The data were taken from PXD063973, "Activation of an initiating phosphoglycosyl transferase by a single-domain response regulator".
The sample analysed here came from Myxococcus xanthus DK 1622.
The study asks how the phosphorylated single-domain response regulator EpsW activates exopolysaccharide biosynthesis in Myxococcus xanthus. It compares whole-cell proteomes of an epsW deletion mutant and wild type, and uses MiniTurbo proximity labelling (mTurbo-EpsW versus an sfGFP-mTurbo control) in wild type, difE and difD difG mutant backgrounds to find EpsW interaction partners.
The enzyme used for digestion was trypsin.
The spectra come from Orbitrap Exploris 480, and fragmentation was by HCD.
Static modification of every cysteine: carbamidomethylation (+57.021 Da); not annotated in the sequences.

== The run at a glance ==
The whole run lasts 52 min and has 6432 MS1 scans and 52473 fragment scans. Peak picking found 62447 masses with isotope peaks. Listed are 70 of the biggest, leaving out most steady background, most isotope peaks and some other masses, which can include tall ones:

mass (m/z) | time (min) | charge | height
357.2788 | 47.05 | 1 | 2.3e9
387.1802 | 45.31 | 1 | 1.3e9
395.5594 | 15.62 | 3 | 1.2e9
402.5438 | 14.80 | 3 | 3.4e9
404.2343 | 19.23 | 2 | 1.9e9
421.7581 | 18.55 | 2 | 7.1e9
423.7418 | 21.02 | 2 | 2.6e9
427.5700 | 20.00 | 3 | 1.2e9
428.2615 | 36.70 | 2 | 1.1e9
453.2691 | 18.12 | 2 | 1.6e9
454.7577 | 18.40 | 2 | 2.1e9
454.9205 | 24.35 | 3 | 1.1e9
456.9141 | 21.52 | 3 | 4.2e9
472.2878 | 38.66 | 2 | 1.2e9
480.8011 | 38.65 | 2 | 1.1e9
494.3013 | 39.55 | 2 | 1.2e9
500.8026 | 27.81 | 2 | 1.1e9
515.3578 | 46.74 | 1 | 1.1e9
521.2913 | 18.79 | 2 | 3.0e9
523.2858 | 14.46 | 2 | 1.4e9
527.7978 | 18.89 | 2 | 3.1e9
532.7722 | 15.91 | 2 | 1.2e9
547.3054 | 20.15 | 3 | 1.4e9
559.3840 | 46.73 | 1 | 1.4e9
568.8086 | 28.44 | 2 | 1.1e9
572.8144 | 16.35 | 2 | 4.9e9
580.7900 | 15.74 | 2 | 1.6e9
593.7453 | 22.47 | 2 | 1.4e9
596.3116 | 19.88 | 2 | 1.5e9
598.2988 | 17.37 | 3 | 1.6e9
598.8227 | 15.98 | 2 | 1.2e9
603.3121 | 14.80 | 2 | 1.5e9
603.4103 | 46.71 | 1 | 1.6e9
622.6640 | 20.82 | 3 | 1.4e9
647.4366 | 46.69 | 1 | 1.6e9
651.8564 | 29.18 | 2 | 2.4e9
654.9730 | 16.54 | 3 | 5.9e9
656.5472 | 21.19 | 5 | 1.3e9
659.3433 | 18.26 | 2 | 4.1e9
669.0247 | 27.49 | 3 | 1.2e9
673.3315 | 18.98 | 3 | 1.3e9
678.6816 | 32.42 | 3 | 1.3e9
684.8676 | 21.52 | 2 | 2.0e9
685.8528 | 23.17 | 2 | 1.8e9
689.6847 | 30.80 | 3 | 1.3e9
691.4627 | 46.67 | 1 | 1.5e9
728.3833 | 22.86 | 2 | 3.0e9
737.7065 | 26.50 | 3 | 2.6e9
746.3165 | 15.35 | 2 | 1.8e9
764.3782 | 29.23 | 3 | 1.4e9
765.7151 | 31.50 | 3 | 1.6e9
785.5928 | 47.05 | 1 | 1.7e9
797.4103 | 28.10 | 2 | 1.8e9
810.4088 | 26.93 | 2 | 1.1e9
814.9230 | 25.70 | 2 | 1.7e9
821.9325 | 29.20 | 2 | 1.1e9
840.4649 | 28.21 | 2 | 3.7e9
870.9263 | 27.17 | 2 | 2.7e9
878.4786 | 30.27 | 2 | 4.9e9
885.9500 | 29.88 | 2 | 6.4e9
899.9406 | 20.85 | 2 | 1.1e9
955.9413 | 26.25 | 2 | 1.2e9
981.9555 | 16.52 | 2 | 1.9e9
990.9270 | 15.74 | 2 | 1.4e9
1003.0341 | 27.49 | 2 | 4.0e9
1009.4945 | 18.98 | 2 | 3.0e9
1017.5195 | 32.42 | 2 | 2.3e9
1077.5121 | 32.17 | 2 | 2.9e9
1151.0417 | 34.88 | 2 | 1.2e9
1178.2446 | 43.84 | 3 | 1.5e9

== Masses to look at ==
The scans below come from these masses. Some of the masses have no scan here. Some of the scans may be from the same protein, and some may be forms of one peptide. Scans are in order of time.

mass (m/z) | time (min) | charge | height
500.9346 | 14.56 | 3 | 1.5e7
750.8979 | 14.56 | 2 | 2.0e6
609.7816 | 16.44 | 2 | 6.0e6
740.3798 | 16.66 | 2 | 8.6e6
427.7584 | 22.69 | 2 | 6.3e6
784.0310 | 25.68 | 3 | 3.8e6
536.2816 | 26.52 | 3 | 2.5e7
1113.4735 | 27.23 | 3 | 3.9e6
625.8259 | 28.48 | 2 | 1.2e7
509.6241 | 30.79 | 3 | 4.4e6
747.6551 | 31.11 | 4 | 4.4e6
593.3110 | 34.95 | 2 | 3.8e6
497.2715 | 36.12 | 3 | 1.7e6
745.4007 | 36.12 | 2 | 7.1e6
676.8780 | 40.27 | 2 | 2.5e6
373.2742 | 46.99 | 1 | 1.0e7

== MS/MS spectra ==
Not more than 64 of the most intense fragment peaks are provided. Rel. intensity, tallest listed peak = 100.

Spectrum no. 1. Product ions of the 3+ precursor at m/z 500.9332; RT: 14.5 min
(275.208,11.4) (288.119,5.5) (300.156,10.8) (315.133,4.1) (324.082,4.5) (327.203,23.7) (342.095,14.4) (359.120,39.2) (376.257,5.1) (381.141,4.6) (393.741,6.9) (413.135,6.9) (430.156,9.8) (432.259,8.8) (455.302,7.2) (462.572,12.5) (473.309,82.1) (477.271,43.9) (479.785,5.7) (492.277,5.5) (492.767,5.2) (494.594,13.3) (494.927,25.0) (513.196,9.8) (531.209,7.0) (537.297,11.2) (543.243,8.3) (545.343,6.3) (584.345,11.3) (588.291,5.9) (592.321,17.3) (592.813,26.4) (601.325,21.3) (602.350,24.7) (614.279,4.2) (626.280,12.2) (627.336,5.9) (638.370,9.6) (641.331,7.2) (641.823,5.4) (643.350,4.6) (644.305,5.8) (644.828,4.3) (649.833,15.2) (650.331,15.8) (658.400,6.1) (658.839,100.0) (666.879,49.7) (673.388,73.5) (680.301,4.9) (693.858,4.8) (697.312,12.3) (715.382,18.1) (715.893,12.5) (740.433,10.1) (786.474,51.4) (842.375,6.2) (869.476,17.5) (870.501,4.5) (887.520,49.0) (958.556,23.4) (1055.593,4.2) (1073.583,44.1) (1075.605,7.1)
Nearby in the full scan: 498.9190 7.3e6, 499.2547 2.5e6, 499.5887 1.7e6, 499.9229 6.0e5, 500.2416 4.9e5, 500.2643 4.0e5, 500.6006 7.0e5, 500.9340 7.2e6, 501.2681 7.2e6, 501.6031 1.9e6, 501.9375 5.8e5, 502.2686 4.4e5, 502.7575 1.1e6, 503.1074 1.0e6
Ion assignments:
m/z 275.208: y2
m/z 288.119: int(DAT)
m/z 300.156: b3
m/z 315.133: int(QDA)
m/z 327.203: int(PTK)
m/z 359.120: int(DQD)
m/z 376.257: y3
m/z 393.741: y7²⁺
m/z 430.156: int(DQDA)
m/z 455.302: y4-H2O
m/z 473.309: y4
m/z 479.785: y9²⁺
m/z 494.927: precursor-H2O³⁺
m/z 537.297: y10²⁺
m/z 543.243: b5
m/z 584.345: y5-H2O
m/z 592.321: y11-H2O²⁺
m/z 592.813: y11-NH3²⁺
m/z 601.325: y11²⁺
m/z 602.350: y5
m/z 614.279: b6
m/z 649.833: y12-H2O²⁺
m/z 650.331: y12-NH3²⁺
m/z 658.839: y12²⁺
m/z 673.388: y6
m/z 697.312: b7-H2O
m/z 715.382: y13²⁺
m/z 786.474: y7
m/z 870.501: y8-NH3
m/z 887.520: y8
m/z 958.556: y9
m/z 1073.583: y10
Possible identities:
- ALDQDATLAEPTKK - secure
From: Uncharacterized protein (MXAN_1996, Q1DAU2)

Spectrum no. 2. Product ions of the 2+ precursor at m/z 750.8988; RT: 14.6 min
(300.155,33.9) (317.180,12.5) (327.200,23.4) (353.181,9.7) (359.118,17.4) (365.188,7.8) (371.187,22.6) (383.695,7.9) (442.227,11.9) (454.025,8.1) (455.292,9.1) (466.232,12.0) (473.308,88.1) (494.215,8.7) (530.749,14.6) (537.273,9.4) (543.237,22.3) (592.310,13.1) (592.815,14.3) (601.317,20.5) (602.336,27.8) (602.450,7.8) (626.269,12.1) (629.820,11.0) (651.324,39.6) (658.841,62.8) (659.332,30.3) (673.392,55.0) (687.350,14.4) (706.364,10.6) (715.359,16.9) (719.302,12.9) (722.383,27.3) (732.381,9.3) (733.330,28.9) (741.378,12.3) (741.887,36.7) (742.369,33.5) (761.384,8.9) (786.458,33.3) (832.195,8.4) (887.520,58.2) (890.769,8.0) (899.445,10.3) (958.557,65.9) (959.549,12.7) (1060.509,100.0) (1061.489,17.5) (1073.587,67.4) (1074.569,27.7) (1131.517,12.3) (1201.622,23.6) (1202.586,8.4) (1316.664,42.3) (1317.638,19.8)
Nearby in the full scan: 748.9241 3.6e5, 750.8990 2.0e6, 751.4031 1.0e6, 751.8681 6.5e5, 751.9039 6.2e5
Same neutral mass as scan 1, in a different charge state and at about the same time. Shared peaks include that scan's y4, y6, y7, y8, y9, y10, y11²⁺ and y12²⁺.
Ion assignments:
m/z 300.155: b3
m/z 327.200: int(PTK)
m/z 359.118: int(DQD)
m/z 455.292: y4-H2O
m/z 473.308: y4
m/z 543.237: b5
m/z 592.310: y11-H2O²⁺
m/z 592.815: y11-NH3²⁺
m/z 601.317: y11²⁺
m/z 658.841: y12²⁺
m/z 673.392: y6
m/z 706.364: y13-H2O²⁺
m/z 741.887: precursor-H2O²⁺
m/z 786.458: y7
m/z 887.520: y8
m/z 899.445: b9
m/z 958.557: y9
m/z 1073.587: y10
m/z 1201.622: y11
m/z 1316.664: y12
Possible identities:
- ALDQDATLAEPTKK - secure
From: Uncharacterized protein (MXAN_1996, Q1DAU2)

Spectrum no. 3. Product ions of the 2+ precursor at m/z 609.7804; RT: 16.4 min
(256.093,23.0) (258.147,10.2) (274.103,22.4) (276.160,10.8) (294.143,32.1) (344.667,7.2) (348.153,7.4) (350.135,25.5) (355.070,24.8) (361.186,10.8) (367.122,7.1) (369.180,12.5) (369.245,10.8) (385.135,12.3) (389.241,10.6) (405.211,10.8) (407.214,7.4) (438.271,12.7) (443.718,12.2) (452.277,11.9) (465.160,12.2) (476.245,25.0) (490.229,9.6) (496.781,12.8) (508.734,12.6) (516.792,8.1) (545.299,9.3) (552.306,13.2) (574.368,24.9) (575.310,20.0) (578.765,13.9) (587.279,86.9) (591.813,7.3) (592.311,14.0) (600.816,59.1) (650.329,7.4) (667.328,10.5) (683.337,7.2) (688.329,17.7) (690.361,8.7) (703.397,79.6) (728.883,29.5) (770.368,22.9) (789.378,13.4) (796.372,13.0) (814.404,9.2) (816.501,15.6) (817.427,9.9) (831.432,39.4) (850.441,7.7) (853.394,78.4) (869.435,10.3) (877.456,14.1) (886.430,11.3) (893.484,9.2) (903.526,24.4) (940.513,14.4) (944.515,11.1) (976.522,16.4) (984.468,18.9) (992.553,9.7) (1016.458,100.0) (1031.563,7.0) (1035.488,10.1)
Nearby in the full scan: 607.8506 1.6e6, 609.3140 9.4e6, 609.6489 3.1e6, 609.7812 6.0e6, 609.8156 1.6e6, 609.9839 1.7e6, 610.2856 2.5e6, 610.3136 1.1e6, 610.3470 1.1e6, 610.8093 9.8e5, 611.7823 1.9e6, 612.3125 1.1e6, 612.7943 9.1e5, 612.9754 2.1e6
Ion assignments:
m/z 350.135: b3
m/z 683.337: y6
m/z 770.368: y7
m/z 869.435: y8
m/z 984.468: y9
Possible identities:
- SFDVSSGYQTK - probable
From: GAF domain protein (MXAN_6298, Q1CYV0)

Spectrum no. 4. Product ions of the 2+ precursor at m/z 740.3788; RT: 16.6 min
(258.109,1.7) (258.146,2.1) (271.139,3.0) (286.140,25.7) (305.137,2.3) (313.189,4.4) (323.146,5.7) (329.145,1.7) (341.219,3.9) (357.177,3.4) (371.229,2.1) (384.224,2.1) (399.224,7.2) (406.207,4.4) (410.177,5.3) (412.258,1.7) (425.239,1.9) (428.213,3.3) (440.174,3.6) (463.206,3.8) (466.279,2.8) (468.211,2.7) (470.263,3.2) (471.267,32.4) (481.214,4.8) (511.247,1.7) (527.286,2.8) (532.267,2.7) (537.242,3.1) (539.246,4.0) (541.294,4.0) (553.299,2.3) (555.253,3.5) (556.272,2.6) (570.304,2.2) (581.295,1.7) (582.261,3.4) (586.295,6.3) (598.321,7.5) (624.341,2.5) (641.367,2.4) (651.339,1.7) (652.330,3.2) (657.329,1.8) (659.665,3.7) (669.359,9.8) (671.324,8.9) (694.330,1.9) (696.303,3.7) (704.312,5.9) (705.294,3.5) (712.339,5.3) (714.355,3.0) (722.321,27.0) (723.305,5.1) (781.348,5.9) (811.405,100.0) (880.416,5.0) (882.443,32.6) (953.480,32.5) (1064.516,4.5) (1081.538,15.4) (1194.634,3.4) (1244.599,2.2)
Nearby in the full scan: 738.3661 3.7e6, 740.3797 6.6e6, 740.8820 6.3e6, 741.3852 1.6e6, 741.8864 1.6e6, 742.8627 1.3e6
Ion assignments:
m/z 258.146: a3
m/z 271.139: int(QAA)
m/z 286.140: b3
m/z 313.189: int(LQA)
m/z 341.219: int(VLQ)
m/z 371.229: a4
m/z 384.224: int(LQAA)
m/z 399.224: b4
m/z 406.207: y9²⁺
m/z 412.258: int(VLQA)
m/z 470.263: int(EVLQ)
m/z 471.267: y5
m/z 527.286: b5
m/z 581.295: b6-NH3
m/z 586.295: y6
m/z 598.321: b6
m/z 641.367: a7
m/z 652.330: b7-NH3
m/z 657.329: y7
m/z 669.359: b7
m/z 714.355: y8
m/z 811.405: y9
m/z 882.443: y10
m/z 953.480: y11
m/z 1064.516: y12-NH3
m/z 1081.538: y12
m/z 1194.634: y13
Possible identities:
- GEVLQAAPGAN(+0.98)GPAAR - secure
From: PilZ domain-containing protein (MXAN_5707, Q1D0H8)

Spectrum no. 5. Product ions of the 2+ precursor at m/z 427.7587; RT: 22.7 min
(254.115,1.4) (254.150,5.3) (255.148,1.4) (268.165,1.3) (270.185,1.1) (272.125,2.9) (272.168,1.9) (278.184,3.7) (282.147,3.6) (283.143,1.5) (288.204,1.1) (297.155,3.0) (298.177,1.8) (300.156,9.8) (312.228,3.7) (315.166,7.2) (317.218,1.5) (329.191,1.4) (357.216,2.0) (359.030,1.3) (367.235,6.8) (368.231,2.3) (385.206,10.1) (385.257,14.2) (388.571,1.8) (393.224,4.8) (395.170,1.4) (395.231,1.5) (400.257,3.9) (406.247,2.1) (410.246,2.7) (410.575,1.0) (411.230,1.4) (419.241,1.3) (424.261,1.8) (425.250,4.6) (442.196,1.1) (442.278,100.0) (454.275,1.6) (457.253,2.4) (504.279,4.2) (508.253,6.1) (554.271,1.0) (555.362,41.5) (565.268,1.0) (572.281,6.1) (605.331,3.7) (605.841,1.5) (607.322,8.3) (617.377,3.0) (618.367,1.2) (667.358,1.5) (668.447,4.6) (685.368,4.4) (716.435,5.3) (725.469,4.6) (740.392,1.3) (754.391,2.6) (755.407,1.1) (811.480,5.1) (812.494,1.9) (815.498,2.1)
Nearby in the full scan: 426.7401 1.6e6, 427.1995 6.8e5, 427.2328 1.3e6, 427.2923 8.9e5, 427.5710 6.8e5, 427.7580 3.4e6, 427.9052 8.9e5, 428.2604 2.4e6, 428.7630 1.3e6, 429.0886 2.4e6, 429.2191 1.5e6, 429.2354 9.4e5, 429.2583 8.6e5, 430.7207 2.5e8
Ion assignments:
m/z 268.165: int(IGP)
m/z 278.184: y5²⁺
m/z 282.147: b3-H2O
m/z 288.204: y2
m/z 300.156: b3
m/z 368.231: y3-NH3
m/z 385.257: y3
m/z 395.231: b4-H2O
m/z 425.250: y4-NH3
m/z 442.278: y4
m/z 555.362: y5
m/z 668.447: y6
m/z 725.469: y7
Possible identities:
- EGLIGPIR - secure
From: Uncharacterized protein (MXAN_1996, Q1DAU2)

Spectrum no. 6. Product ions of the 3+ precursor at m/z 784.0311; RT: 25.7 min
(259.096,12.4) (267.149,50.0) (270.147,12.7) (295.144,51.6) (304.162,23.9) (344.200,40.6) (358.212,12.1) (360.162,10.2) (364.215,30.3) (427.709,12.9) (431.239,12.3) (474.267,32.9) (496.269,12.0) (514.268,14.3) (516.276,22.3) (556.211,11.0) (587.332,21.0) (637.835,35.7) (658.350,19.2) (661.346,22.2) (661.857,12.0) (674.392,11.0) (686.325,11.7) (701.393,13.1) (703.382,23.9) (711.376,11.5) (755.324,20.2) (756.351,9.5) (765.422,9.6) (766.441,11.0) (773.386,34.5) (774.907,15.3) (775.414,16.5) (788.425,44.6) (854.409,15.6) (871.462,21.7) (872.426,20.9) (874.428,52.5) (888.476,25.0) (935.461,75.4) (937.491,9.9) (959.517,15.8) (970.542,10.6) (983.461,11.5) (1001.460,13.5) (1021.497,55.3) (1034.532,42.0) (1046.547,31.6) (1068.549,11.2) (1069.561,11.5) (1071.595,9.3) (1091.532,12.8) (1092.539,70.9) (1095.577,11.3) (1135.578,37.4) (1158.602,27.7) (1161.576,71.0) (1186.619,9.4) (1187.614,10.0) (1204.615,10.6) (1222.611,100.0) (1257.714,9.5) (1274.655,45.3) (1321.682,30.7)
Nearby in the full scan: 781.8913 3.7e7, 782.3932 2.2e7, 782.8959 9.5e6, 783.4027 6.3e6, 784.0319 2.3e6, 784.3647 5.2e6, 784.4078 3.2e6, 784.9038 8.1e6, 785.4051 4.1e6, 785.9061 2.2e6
Ion assignments:
m/z 358.212: y3
m/z 516.276: y5
m/z 556.211: b6-NH3
m/z 658.350: y7
m/z 686.325: b7
m/z 755.324: b8-H2O
m/z 756.351: y8-NH3
m/z 773.386: y8
m/z 854.409: b9-H2O
m/z 872.426: b9
m/z 874.428: y9
m/z 983.461: b10-H2O
m/z 1001.460: b10
m/z 1021.497: y10
m/z 1092.539: y11
Possible identities:
- QQSGGDLSVEEQAFTDAASANPK - probable
From: Uncharacterized protein (MXAN_1996, Q1DAU2)

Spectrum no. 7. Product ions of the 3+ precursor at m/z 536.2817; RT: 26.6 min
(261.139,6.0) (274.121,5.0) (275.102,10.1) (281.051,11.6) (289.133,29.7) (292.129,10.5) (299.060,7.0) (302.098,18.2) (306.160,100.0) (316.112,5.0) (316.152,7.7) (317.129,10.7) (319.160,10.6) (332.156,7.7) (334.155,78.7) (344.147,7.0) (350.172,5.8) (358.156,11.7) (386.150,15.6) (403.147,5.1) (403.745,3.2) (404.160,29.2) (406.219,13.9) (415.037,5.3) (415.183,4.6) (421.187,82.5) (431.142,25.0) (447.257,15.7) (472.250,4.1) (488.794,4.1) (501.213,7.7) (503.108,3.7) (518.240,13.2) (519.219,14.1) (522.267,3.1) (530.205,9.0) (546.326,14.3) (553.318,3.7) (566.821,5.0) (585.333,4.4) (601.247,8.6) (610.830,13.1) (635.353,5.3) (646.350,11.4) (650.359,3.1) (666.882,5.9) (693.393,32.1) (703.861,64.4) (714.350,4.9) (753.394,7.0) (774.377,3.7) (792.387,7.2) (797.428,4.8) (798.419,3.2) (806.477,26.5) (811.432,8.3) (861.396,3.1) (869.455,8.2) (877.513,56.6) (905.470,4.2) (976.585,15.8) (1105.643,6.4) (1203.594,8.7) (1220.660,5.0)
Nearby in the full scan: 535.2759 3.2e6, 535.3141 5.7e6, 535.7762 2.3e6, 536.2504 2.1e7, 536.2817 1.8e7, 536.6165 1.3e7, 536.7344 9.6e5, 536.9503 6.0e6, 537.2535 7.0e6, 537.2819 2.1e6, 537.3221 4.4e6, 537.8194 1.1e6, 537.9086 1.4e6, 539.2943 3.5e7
Ion assignments: none
Possible identities: none found

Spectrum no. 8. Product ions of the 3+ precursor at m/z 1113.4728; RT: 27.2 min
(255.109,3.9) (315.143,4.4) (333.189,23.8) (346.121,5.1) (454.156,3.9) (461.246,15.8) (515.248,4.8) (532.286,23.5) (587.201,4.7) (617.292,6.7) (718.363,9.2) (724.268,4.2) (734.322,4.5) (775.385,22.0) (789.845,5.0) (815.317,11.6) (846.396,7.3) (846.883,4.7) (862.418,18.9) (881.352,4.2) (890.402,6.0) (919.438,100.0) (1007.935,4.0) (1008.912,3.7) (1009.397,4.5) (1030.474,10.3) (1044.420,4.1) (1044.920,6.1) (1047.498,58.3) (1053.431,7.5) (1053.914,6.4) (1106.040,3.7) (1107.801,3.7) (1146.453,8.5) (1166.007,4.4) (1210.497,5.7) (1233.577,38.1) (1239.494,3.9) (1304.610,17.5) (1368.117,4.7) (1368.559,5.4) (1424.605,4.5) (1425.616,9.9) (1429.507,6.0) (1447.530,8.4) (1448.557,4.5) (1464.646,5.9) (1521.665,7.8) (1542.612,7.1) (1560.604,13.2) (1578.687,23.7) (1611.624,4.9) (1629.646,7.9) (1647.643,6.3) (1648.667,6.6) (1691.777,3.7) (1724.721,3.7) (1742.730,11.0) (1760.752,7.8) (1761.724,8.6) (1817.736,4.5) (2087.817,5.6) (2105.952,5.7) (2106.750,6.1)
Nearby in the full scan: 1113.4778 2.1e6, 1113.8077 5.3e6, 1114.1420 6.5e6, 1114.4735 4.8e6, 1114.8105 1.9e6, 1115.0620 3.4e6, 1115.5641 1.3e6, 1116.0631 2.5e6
Ion assignments:
m/z 315.143: int(WQ)
m/z 333.189: y3
m/z 346.121: int(GGCA)
m/z 461.246: y4
m/z 532.286: y5
m/z 587.201: b6-H2O
m/z 617.292: y11²⁺
m/z 718.363: y6
m/z 724.268: b13²⁺
m/z 775.385: y7
m/z 789.845: y15²⁺
m/z 815.317: b15-H2O²⁺
m/z 846.396: y16²⁺
m/z 862.418: y8
m/z 919.438: y9
m/z 1008.912: b19-H2O²⁺
m/z 1009.397: b19-NH3²⁺
m/z 1030.474: y10-NH3
m/z 1044.420: b20-H2O²⁺
m/z 1044.920: b20-NH3²⁺
m/z 1047.498: y10
m/z 1053.431: b20²⁺
m/z 1107.801: precursor-NH3³⁺
m/z 1210.497: b22²⁺
m/z 1233.577: y11
m/z 1304.610: y12
m/z 1429.507: b13-H2O
m/z 1447.530: b13
m/z 1464.646: y13
m/z 1521.665: y14
m/z 1542.612: b14-H2O
m/z 1560.604: b14
m/z 1578.687: y15
m/z 1629.646: b15-H2O
m/z 1647.643: b15
m/z 1691.777: y16
m/z 1742.730: b16-H2O
m/z 1817.736: b17
m/z 2087.817: b20-H2O
Possible identities:
- EGSSEDFEQHEGDLSLGGCAWQGSGWAQGTR - secure
From: PilZ domain-containing protein (MXAN_5707, Q1D0H8)

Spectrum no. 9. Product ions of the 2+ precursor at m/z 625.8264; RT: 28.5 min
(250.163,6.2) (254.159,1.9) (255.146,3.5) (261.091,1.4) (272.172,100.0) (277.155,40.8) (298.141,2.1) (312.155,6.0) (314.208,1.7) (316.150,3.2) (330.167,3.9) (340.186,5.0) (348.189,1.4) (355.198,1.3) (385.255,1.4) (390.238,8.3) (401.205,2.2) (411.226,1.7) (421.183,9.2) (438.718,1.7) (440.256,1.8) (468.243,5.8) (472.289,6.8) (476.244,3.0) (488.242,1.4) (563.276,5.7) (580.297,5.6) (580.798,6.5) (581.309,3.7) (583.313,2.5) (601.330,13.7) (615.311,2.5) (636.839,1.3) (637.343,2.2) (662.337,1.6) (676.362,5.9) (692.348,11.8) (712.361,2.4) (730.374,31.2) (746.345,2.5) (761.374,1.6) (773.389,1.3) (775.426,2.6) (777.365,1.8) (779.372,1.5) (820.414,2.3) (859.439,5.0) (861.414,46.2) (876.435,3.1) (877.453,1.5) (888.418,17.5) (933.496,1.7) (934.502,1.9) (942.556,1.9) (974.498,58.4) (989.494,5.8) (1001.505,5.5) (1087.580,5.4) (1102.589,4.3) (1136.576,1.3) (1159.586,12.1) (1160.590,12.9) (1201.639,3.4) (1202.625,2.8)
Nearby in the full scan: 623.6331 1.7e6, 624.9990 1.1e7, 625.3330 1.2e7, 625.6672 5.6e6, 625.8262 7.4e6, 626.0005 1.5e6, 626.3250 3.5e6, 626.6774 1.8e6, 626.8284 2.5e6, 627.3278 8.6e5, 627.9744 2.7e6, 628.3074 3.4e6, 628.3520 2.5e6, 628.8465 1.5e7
Ion assignments:
m/z 255.146: y2-NH3
m/z 261.091: int(ME)
m/z 272.172: y2
m/z 277.155: b2
m/z 312.155: int(ESI-H2O)
m/z 330.167: int(ESI)
m/z 385.255: y3
m/z 390.238: b3
m/z 472.289: y4
m/z 601.330: y5
m/z 712.361: y6-H2O
m/z 730.374: y6
m/z 779.372: b6
m/z 861.414: y7
m/z 974.498: y8
m/z 1087.580: y9
Possible identities:
- YLLMEESIRP - secure
From: Outer membrane protein beta-barrel domain-containing protein (MXAN_2466, Q1D9I7)

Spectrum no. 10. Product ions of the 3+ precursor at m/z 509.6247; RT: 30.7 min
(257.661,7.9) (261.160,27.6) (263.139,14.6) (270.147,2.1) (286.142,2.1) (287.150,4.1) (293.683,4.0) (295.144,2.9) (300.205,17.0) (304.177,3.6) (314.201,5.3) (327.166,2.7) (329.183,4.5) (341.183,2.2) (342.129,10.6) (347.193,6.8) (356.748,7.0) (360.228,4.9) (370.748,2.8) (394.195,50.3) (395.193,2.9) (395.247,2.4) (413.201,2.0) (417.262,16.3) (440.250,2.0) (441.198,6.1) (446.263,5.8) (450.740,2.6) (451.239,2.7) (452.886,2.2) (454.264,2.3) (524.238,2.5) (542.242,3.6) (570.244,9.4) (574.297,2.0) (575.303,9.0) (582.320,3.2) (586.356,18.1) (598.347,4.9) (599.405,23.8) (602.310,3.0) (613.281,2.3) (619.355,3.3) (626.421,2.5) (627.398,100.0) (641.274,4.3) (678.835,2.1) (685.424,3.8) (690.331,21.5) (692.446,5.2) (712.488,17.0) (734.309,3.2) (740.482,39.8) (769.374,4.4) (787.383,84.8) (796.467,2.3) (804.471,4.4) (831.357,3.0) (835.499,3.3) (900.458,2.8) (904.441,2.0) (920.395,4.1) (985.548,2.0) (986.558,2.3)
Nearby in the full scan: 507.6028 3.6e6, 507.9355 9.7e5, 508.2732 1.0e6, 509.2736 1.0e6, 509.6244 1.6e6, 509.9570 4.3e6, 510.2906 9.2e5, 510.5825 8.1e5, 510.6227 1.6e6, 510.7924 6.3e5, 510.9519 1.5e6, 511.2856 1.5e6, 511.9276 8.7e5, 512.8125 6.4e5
Ion assignments:
m/z 257.661: b4²⁺
m/z 287.150: b2-NH3
m/z 304.177: b2
m/z 314.201: b5²⁺
m/z 329.183: y3-H2O
m/z 342.129: int(PDE)
m/z 347.193: y3
m/z 370.748: b6²⁺
m/z 394.195: y7²⁺
m/z 417.262: b3
m/z 441.198: int(PDEV)
m/z 446.263: y4
m/z 450.740: y8²⁺
m/z 451.239: y8²⁺ iso1
m/z 570.244: int(PDEVE)
m/z 575.303: y5
m/z 599.405: a5
m/z 627.398: b5
m/z 641.274: int(PDEVEA)
m/z 690.331: y6
m/z 712.488: a6
m/z 740.482: b6
m/z 769.374: y7-H2O
m/z 787.383: y7
Possible identities:
- FRLPILPDEVEAK - secure
From: PilZ domain-containing protein (MXAN_5707, Q1D0H8)

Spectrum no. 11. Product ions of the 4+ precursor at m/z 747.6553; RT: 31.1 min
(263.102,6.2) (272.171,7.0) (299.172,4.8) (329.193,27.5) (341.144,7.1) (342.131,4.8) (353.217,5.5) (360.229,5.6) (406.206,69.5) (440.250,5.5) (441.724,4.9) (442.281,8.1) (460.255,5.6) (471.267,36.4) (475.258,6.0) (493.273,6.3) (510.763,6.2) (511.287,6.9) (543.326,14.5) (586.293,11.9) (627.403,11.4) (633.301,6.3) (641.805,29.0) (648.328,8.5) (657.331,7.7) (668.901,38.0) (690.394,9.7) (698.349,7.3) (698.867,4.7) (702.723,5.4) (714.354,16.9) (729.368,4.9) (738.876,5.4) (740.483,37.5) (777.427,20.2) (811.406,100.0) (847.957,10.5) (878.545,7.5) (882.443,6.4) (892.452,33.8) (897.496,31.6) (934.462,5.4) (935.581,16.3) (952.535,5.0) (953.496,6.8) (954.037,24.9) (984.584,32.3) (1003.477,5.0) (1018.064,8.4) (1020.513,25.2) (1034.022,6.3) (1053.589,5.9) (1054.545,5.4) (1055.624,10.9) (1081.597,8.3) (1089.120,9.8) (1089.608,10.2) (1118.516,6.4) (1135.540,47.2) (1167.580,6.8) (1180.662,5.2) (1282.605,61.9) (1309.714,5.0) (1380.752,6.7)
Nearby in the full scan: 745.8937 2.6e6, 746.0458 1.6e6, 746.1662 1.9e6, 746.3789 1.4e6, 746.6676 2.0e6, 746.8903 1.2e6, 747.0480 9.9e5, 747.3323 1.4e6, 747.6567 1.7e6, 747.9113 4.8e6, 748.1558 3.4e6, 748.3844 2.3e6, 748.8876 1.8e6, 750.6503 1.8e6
Compared with scan 4, the neutral mass is about 1507.85 Da heavier. Shared peaks include scan 4's y5, y6, y7, y8, y9, y9²⁺ and y10.
Ion assignments:
m/z 341.144: int(PGAN(+0.98))
m/z 342.131: int(PDE)
m/z 406.206: y9²⁺
m/z 441.724: y10²⁺
m/z 471.267: y5
m/z 586.293: y6
m/z 627.403: b5
m/z 657.331: y7
m/z 702.723: b19³⁺
m/z 714.354: y8
m/z 740.483: b6
m/z 811.406: y9
m/z 847.957: b15²⁺
m/z 882.443: y10
m/z 897.496: b16²⁺
m/z 954.037: b17²⁺
m/z 1018.064: b18²⁺
m/z 1053.589: b19²⁺
m/z 1081.597: b9
m/z 1180.662: b10
m/z 1309.714: b11
m/z 1380.752: b12
Possible identities:
- FRLPILPDEVEAKGEVLQAAPGAN(+0.98)GPAAR - secure
From: PilZ domain-containing protein (MXAN_5707, Q1D0H8)

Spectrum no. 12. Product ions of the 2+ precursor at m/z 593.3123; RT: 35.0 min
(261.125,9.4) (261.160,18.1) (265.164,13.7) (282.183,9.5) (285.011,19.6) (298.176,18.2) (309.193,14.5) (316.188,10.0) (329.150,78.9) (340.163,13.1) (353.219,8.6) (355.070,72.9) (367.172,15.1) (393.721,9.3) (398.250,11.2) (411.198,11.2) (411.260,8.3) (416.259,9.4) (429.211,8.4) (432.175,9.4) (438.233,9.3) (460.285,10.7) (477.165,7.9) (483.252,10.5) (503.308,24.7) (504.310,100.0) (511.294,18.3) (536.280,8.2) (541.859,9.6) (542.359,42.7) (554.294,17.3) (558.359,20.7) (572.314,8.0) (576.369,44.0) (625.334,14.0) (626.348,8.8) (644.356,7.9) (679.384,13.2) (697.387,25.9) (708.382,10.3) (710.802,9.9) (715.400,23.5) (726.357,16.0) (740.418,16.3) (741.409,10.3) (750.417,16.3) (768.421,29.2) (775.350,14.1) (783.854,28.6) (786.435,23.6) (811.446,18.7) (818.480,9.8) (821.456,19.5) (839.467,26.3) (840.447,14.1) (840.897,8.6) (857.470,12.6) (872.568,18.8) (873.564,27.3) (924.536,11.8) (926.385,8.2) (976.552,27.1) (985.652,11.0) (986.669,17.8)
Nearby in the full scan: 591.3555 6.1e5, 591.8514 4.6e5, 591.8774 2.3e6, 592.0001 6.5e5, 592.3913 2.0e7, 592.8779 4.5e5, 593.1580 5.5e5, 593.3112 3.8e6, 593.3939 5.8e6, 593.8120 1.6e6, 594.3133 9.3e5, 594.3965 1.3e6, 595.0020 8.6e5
Ion assignments:
m/z 298.176: b3-H2O
m/z 316.188: b3
m/z 329.150: y2
m/z 411.260: b4-H2O
m/z 626.348: b7-H2O
m/z 644.356: b7
m/z 697.387: b8-H2O
m/z 715.400: b8
m/z 768.421: b9-H2O
m/z 786.435: b9
m/z 839.467: b10-H2O
m/z 857.470: b10
Possible identities:
- TLTLSAGAAAYF - probable
From: Outer membrane protein beta-barrel domain-containing protein (MXAN_2466, Q1D9I7)

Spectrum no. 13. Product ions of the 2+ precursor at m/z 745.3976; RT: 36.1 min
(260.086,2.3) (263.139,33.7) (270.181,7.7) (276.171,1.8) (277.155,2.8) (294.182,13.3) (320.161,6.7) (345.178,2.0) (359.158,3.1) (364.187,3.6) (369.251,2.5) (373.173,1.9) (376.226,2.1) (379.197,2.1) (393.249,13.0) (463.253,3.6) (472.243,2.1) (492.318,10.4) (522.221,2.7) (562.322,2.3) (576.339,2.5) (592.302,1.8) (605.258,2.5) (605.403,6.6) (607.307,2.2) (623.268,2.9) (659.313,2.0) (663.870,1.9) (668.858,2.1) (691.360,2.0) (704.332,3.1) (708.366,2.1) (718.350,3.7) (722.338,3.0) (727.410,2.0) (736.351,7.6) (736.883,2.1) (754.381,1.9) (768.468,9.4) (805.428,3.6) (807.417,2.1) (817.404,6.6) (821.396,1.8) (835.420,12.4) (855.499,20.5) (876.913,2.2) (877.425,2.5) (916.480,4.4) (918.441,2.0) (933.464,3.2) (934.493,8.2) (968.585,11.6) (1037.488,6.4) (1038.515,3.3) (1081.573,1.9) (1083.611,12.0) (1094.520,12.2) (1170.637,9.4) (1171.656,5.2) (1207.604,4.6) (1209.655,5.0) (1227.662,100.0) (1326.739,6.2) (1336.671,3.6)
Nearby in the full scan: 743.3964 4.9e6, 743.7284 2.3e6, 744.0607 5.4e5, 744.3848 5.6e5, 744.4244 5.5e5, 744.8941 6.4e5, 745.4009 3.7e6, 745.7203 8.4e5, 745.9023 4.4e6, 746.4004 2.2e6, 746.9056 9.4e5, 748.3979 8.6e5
Ion assignments:
m/z 260.086: int(GSD)
m/z 263.139: b2
m/z 276.171: y2-H2O
m/z 277.155: y2-NH3
m/z 294.182: y2
m/z 320.161: b3
m/z 359.158: int(VGSD)
m/z 364.187: int(LSY)
m/z 373.173: int(GSDL)
m/z 376.226: y3-NH3
m/z 393.249: y3
m/z 463.253: int(SYLV)
m/z 492.318: y4
m/z 522.221: b5
m/z 605.403: y5
m/z 663.870: y12²⁺
m/z 704.332: b7-H2O
m/z 722.338: b7
m/z 736.883: precursor-NH3²⁺
m/z 768.468: y6
m/z 855.499: y7
m/z 968.585: y8
m/z 1083.611: y9
m/z 1170.637: y10
m/z 1209.655: y11-H2O
m/z 1227.662: y11
m/z 1326.739: y12
Possible identities:
- YVGSDLSYLVVFK - secure
From: Outer membrane protein beta-barrel domain-containing protein (MXAN_2466, Q1D9I7)

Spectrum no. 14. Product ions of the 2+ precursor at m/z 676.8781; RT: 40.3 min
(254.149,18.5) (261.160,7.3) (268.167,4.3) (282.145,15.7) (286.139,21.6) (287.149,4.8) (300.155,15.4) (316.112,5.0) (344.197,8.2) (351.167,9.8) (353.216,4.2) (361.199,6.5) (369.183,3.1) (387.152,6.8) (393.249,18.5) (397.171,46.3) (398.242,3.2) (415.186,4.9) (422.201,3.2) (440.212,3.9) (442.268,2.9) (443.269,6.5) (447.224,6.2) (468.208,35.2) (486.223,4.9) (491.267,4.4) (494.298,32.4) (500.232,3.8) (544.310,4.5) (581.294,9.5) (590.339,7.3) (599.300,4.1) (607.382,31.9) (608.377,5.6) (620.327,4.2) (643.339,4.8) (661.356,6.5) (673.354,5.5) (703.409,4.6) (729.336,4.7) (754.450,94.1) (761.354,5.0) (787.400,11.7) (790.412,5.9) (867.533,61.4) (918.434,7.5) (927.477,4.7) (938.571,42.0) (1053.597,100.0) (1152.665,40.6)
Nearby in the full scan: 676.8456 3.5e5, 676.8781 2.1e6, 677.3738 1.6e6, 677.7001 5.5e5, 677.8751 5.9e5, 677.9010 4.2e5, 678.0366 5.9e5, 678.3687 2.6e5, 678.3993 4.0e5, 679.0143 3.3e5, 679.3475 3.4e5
Ion assignments:
m/z 261.160: int(LF)
m/z 282.145: b3-H2O
m/z 286.139: int(AVD)
m/z 300.155: b3
m/z 393.249: y3
m/z 397.171: b4-H2O
m/z 415.186: b4
m/z 447.224: int(DALF)
m/z 468.208: b5-H2O
m/z 486.223: b5
m/z 494.298: y4
m/z 581.294: b6-H2O
m/z 599.300: b6
m/z 607.382: y5
m/z 754.450: y6
m/z 867.533: y7
m/z 938.571: y8
m/z 1053.597: y9
m/z 1152.665: y10
Possible identities:
- EAVDALFLTFVK - secure
From: Uncharacterized protein (MXAN_1996, Q1DAU2)

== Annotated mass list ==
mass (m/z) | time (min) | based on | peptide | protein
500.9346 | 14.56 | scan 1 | ALDQDATLAEPTKK | Uncharacterized protein (Q1DAU2)
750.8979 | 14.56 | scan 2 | ALDQDATLAEPTKK | Uncharacterized protein (Q1DAU2)
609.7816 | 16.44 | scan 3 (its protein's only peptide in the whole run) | SFDVSSGYQTK | GAF domain protein (Q1CYV0) (rests on one peptide)
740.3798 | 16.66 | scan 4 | GEVLQAAPGAN(+0.98)GPAAR | PilZ domain-containing protein (Q1D0H8)
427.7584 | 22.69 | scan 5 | EGLIGPIR | Uncharacterized protein (Q1DAU2)
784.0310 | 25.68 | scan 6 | QQSGGDLSVEEQAFTDAASANPK | Uncharacterized protein (Q1DAU2)
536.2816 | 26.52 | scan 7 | unknown | -
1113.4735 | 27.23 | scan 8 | EGSSEDFEQHEGDLSLGGCAWQGSGWAQGTR | PilZ domain-containing protein (Q1D0H8)
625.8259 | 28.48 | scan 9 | YLLMEESIRP | Outer membrane protein beta-barrel domain-containing protein (Q1D9I7)
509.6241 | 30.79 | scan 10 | FRLPILPDEVEAK | PilZ domain-containing protein (Q1D0H8)
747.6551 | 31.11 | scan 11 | FRLPILPDEVEAKGEVLQAAPGAN(+0.98)GPAAR | PilZ domain-containing protein (Q1D0H8)
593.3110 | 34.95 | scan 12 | TLTLSAGAAAYF | Outer membrane protein beta-barrel domain-containing protein (Q1D9I7)
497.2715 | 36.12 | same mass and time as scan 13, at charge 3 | YVGSDLSYLVVFK | Outer membrane protein beta-barrel domain-containing protein (Q1D9I7)
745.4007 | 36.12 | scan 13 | YVGSDLSYLVVFK | Outer membrane protein beta-barrel domain-containing protein (Q1D9I7)
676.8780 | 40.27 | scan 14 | EAVDALFLTFVK | Uncharacterized protein (Q1DAU2)
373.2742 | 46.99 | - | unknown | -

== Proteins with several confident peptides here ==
- Scans 1, 2, 5, 6 and 14: 4 peptides of Uncharacterized protein (MXAN_1996, Q1DAU2). These scans cover residues 27-49, 81-94, 152-163 and 231-238 of its 251 residues.
- Scans 4, 8, 10 and 11: 4 peptides of PilZ domain-containing protein (MXAN_5707, Q1D0H8). These scans cover residues 45-75 and 80-108 of its 136 residues.
- Scans 9, 12 and 13: 3 peptides of Outer membrane protein beta-barrel domain-containing protein (MXAN_2466, Q1D9I7). These scans cover residues 156-178 and 222-233 of its 233 residues.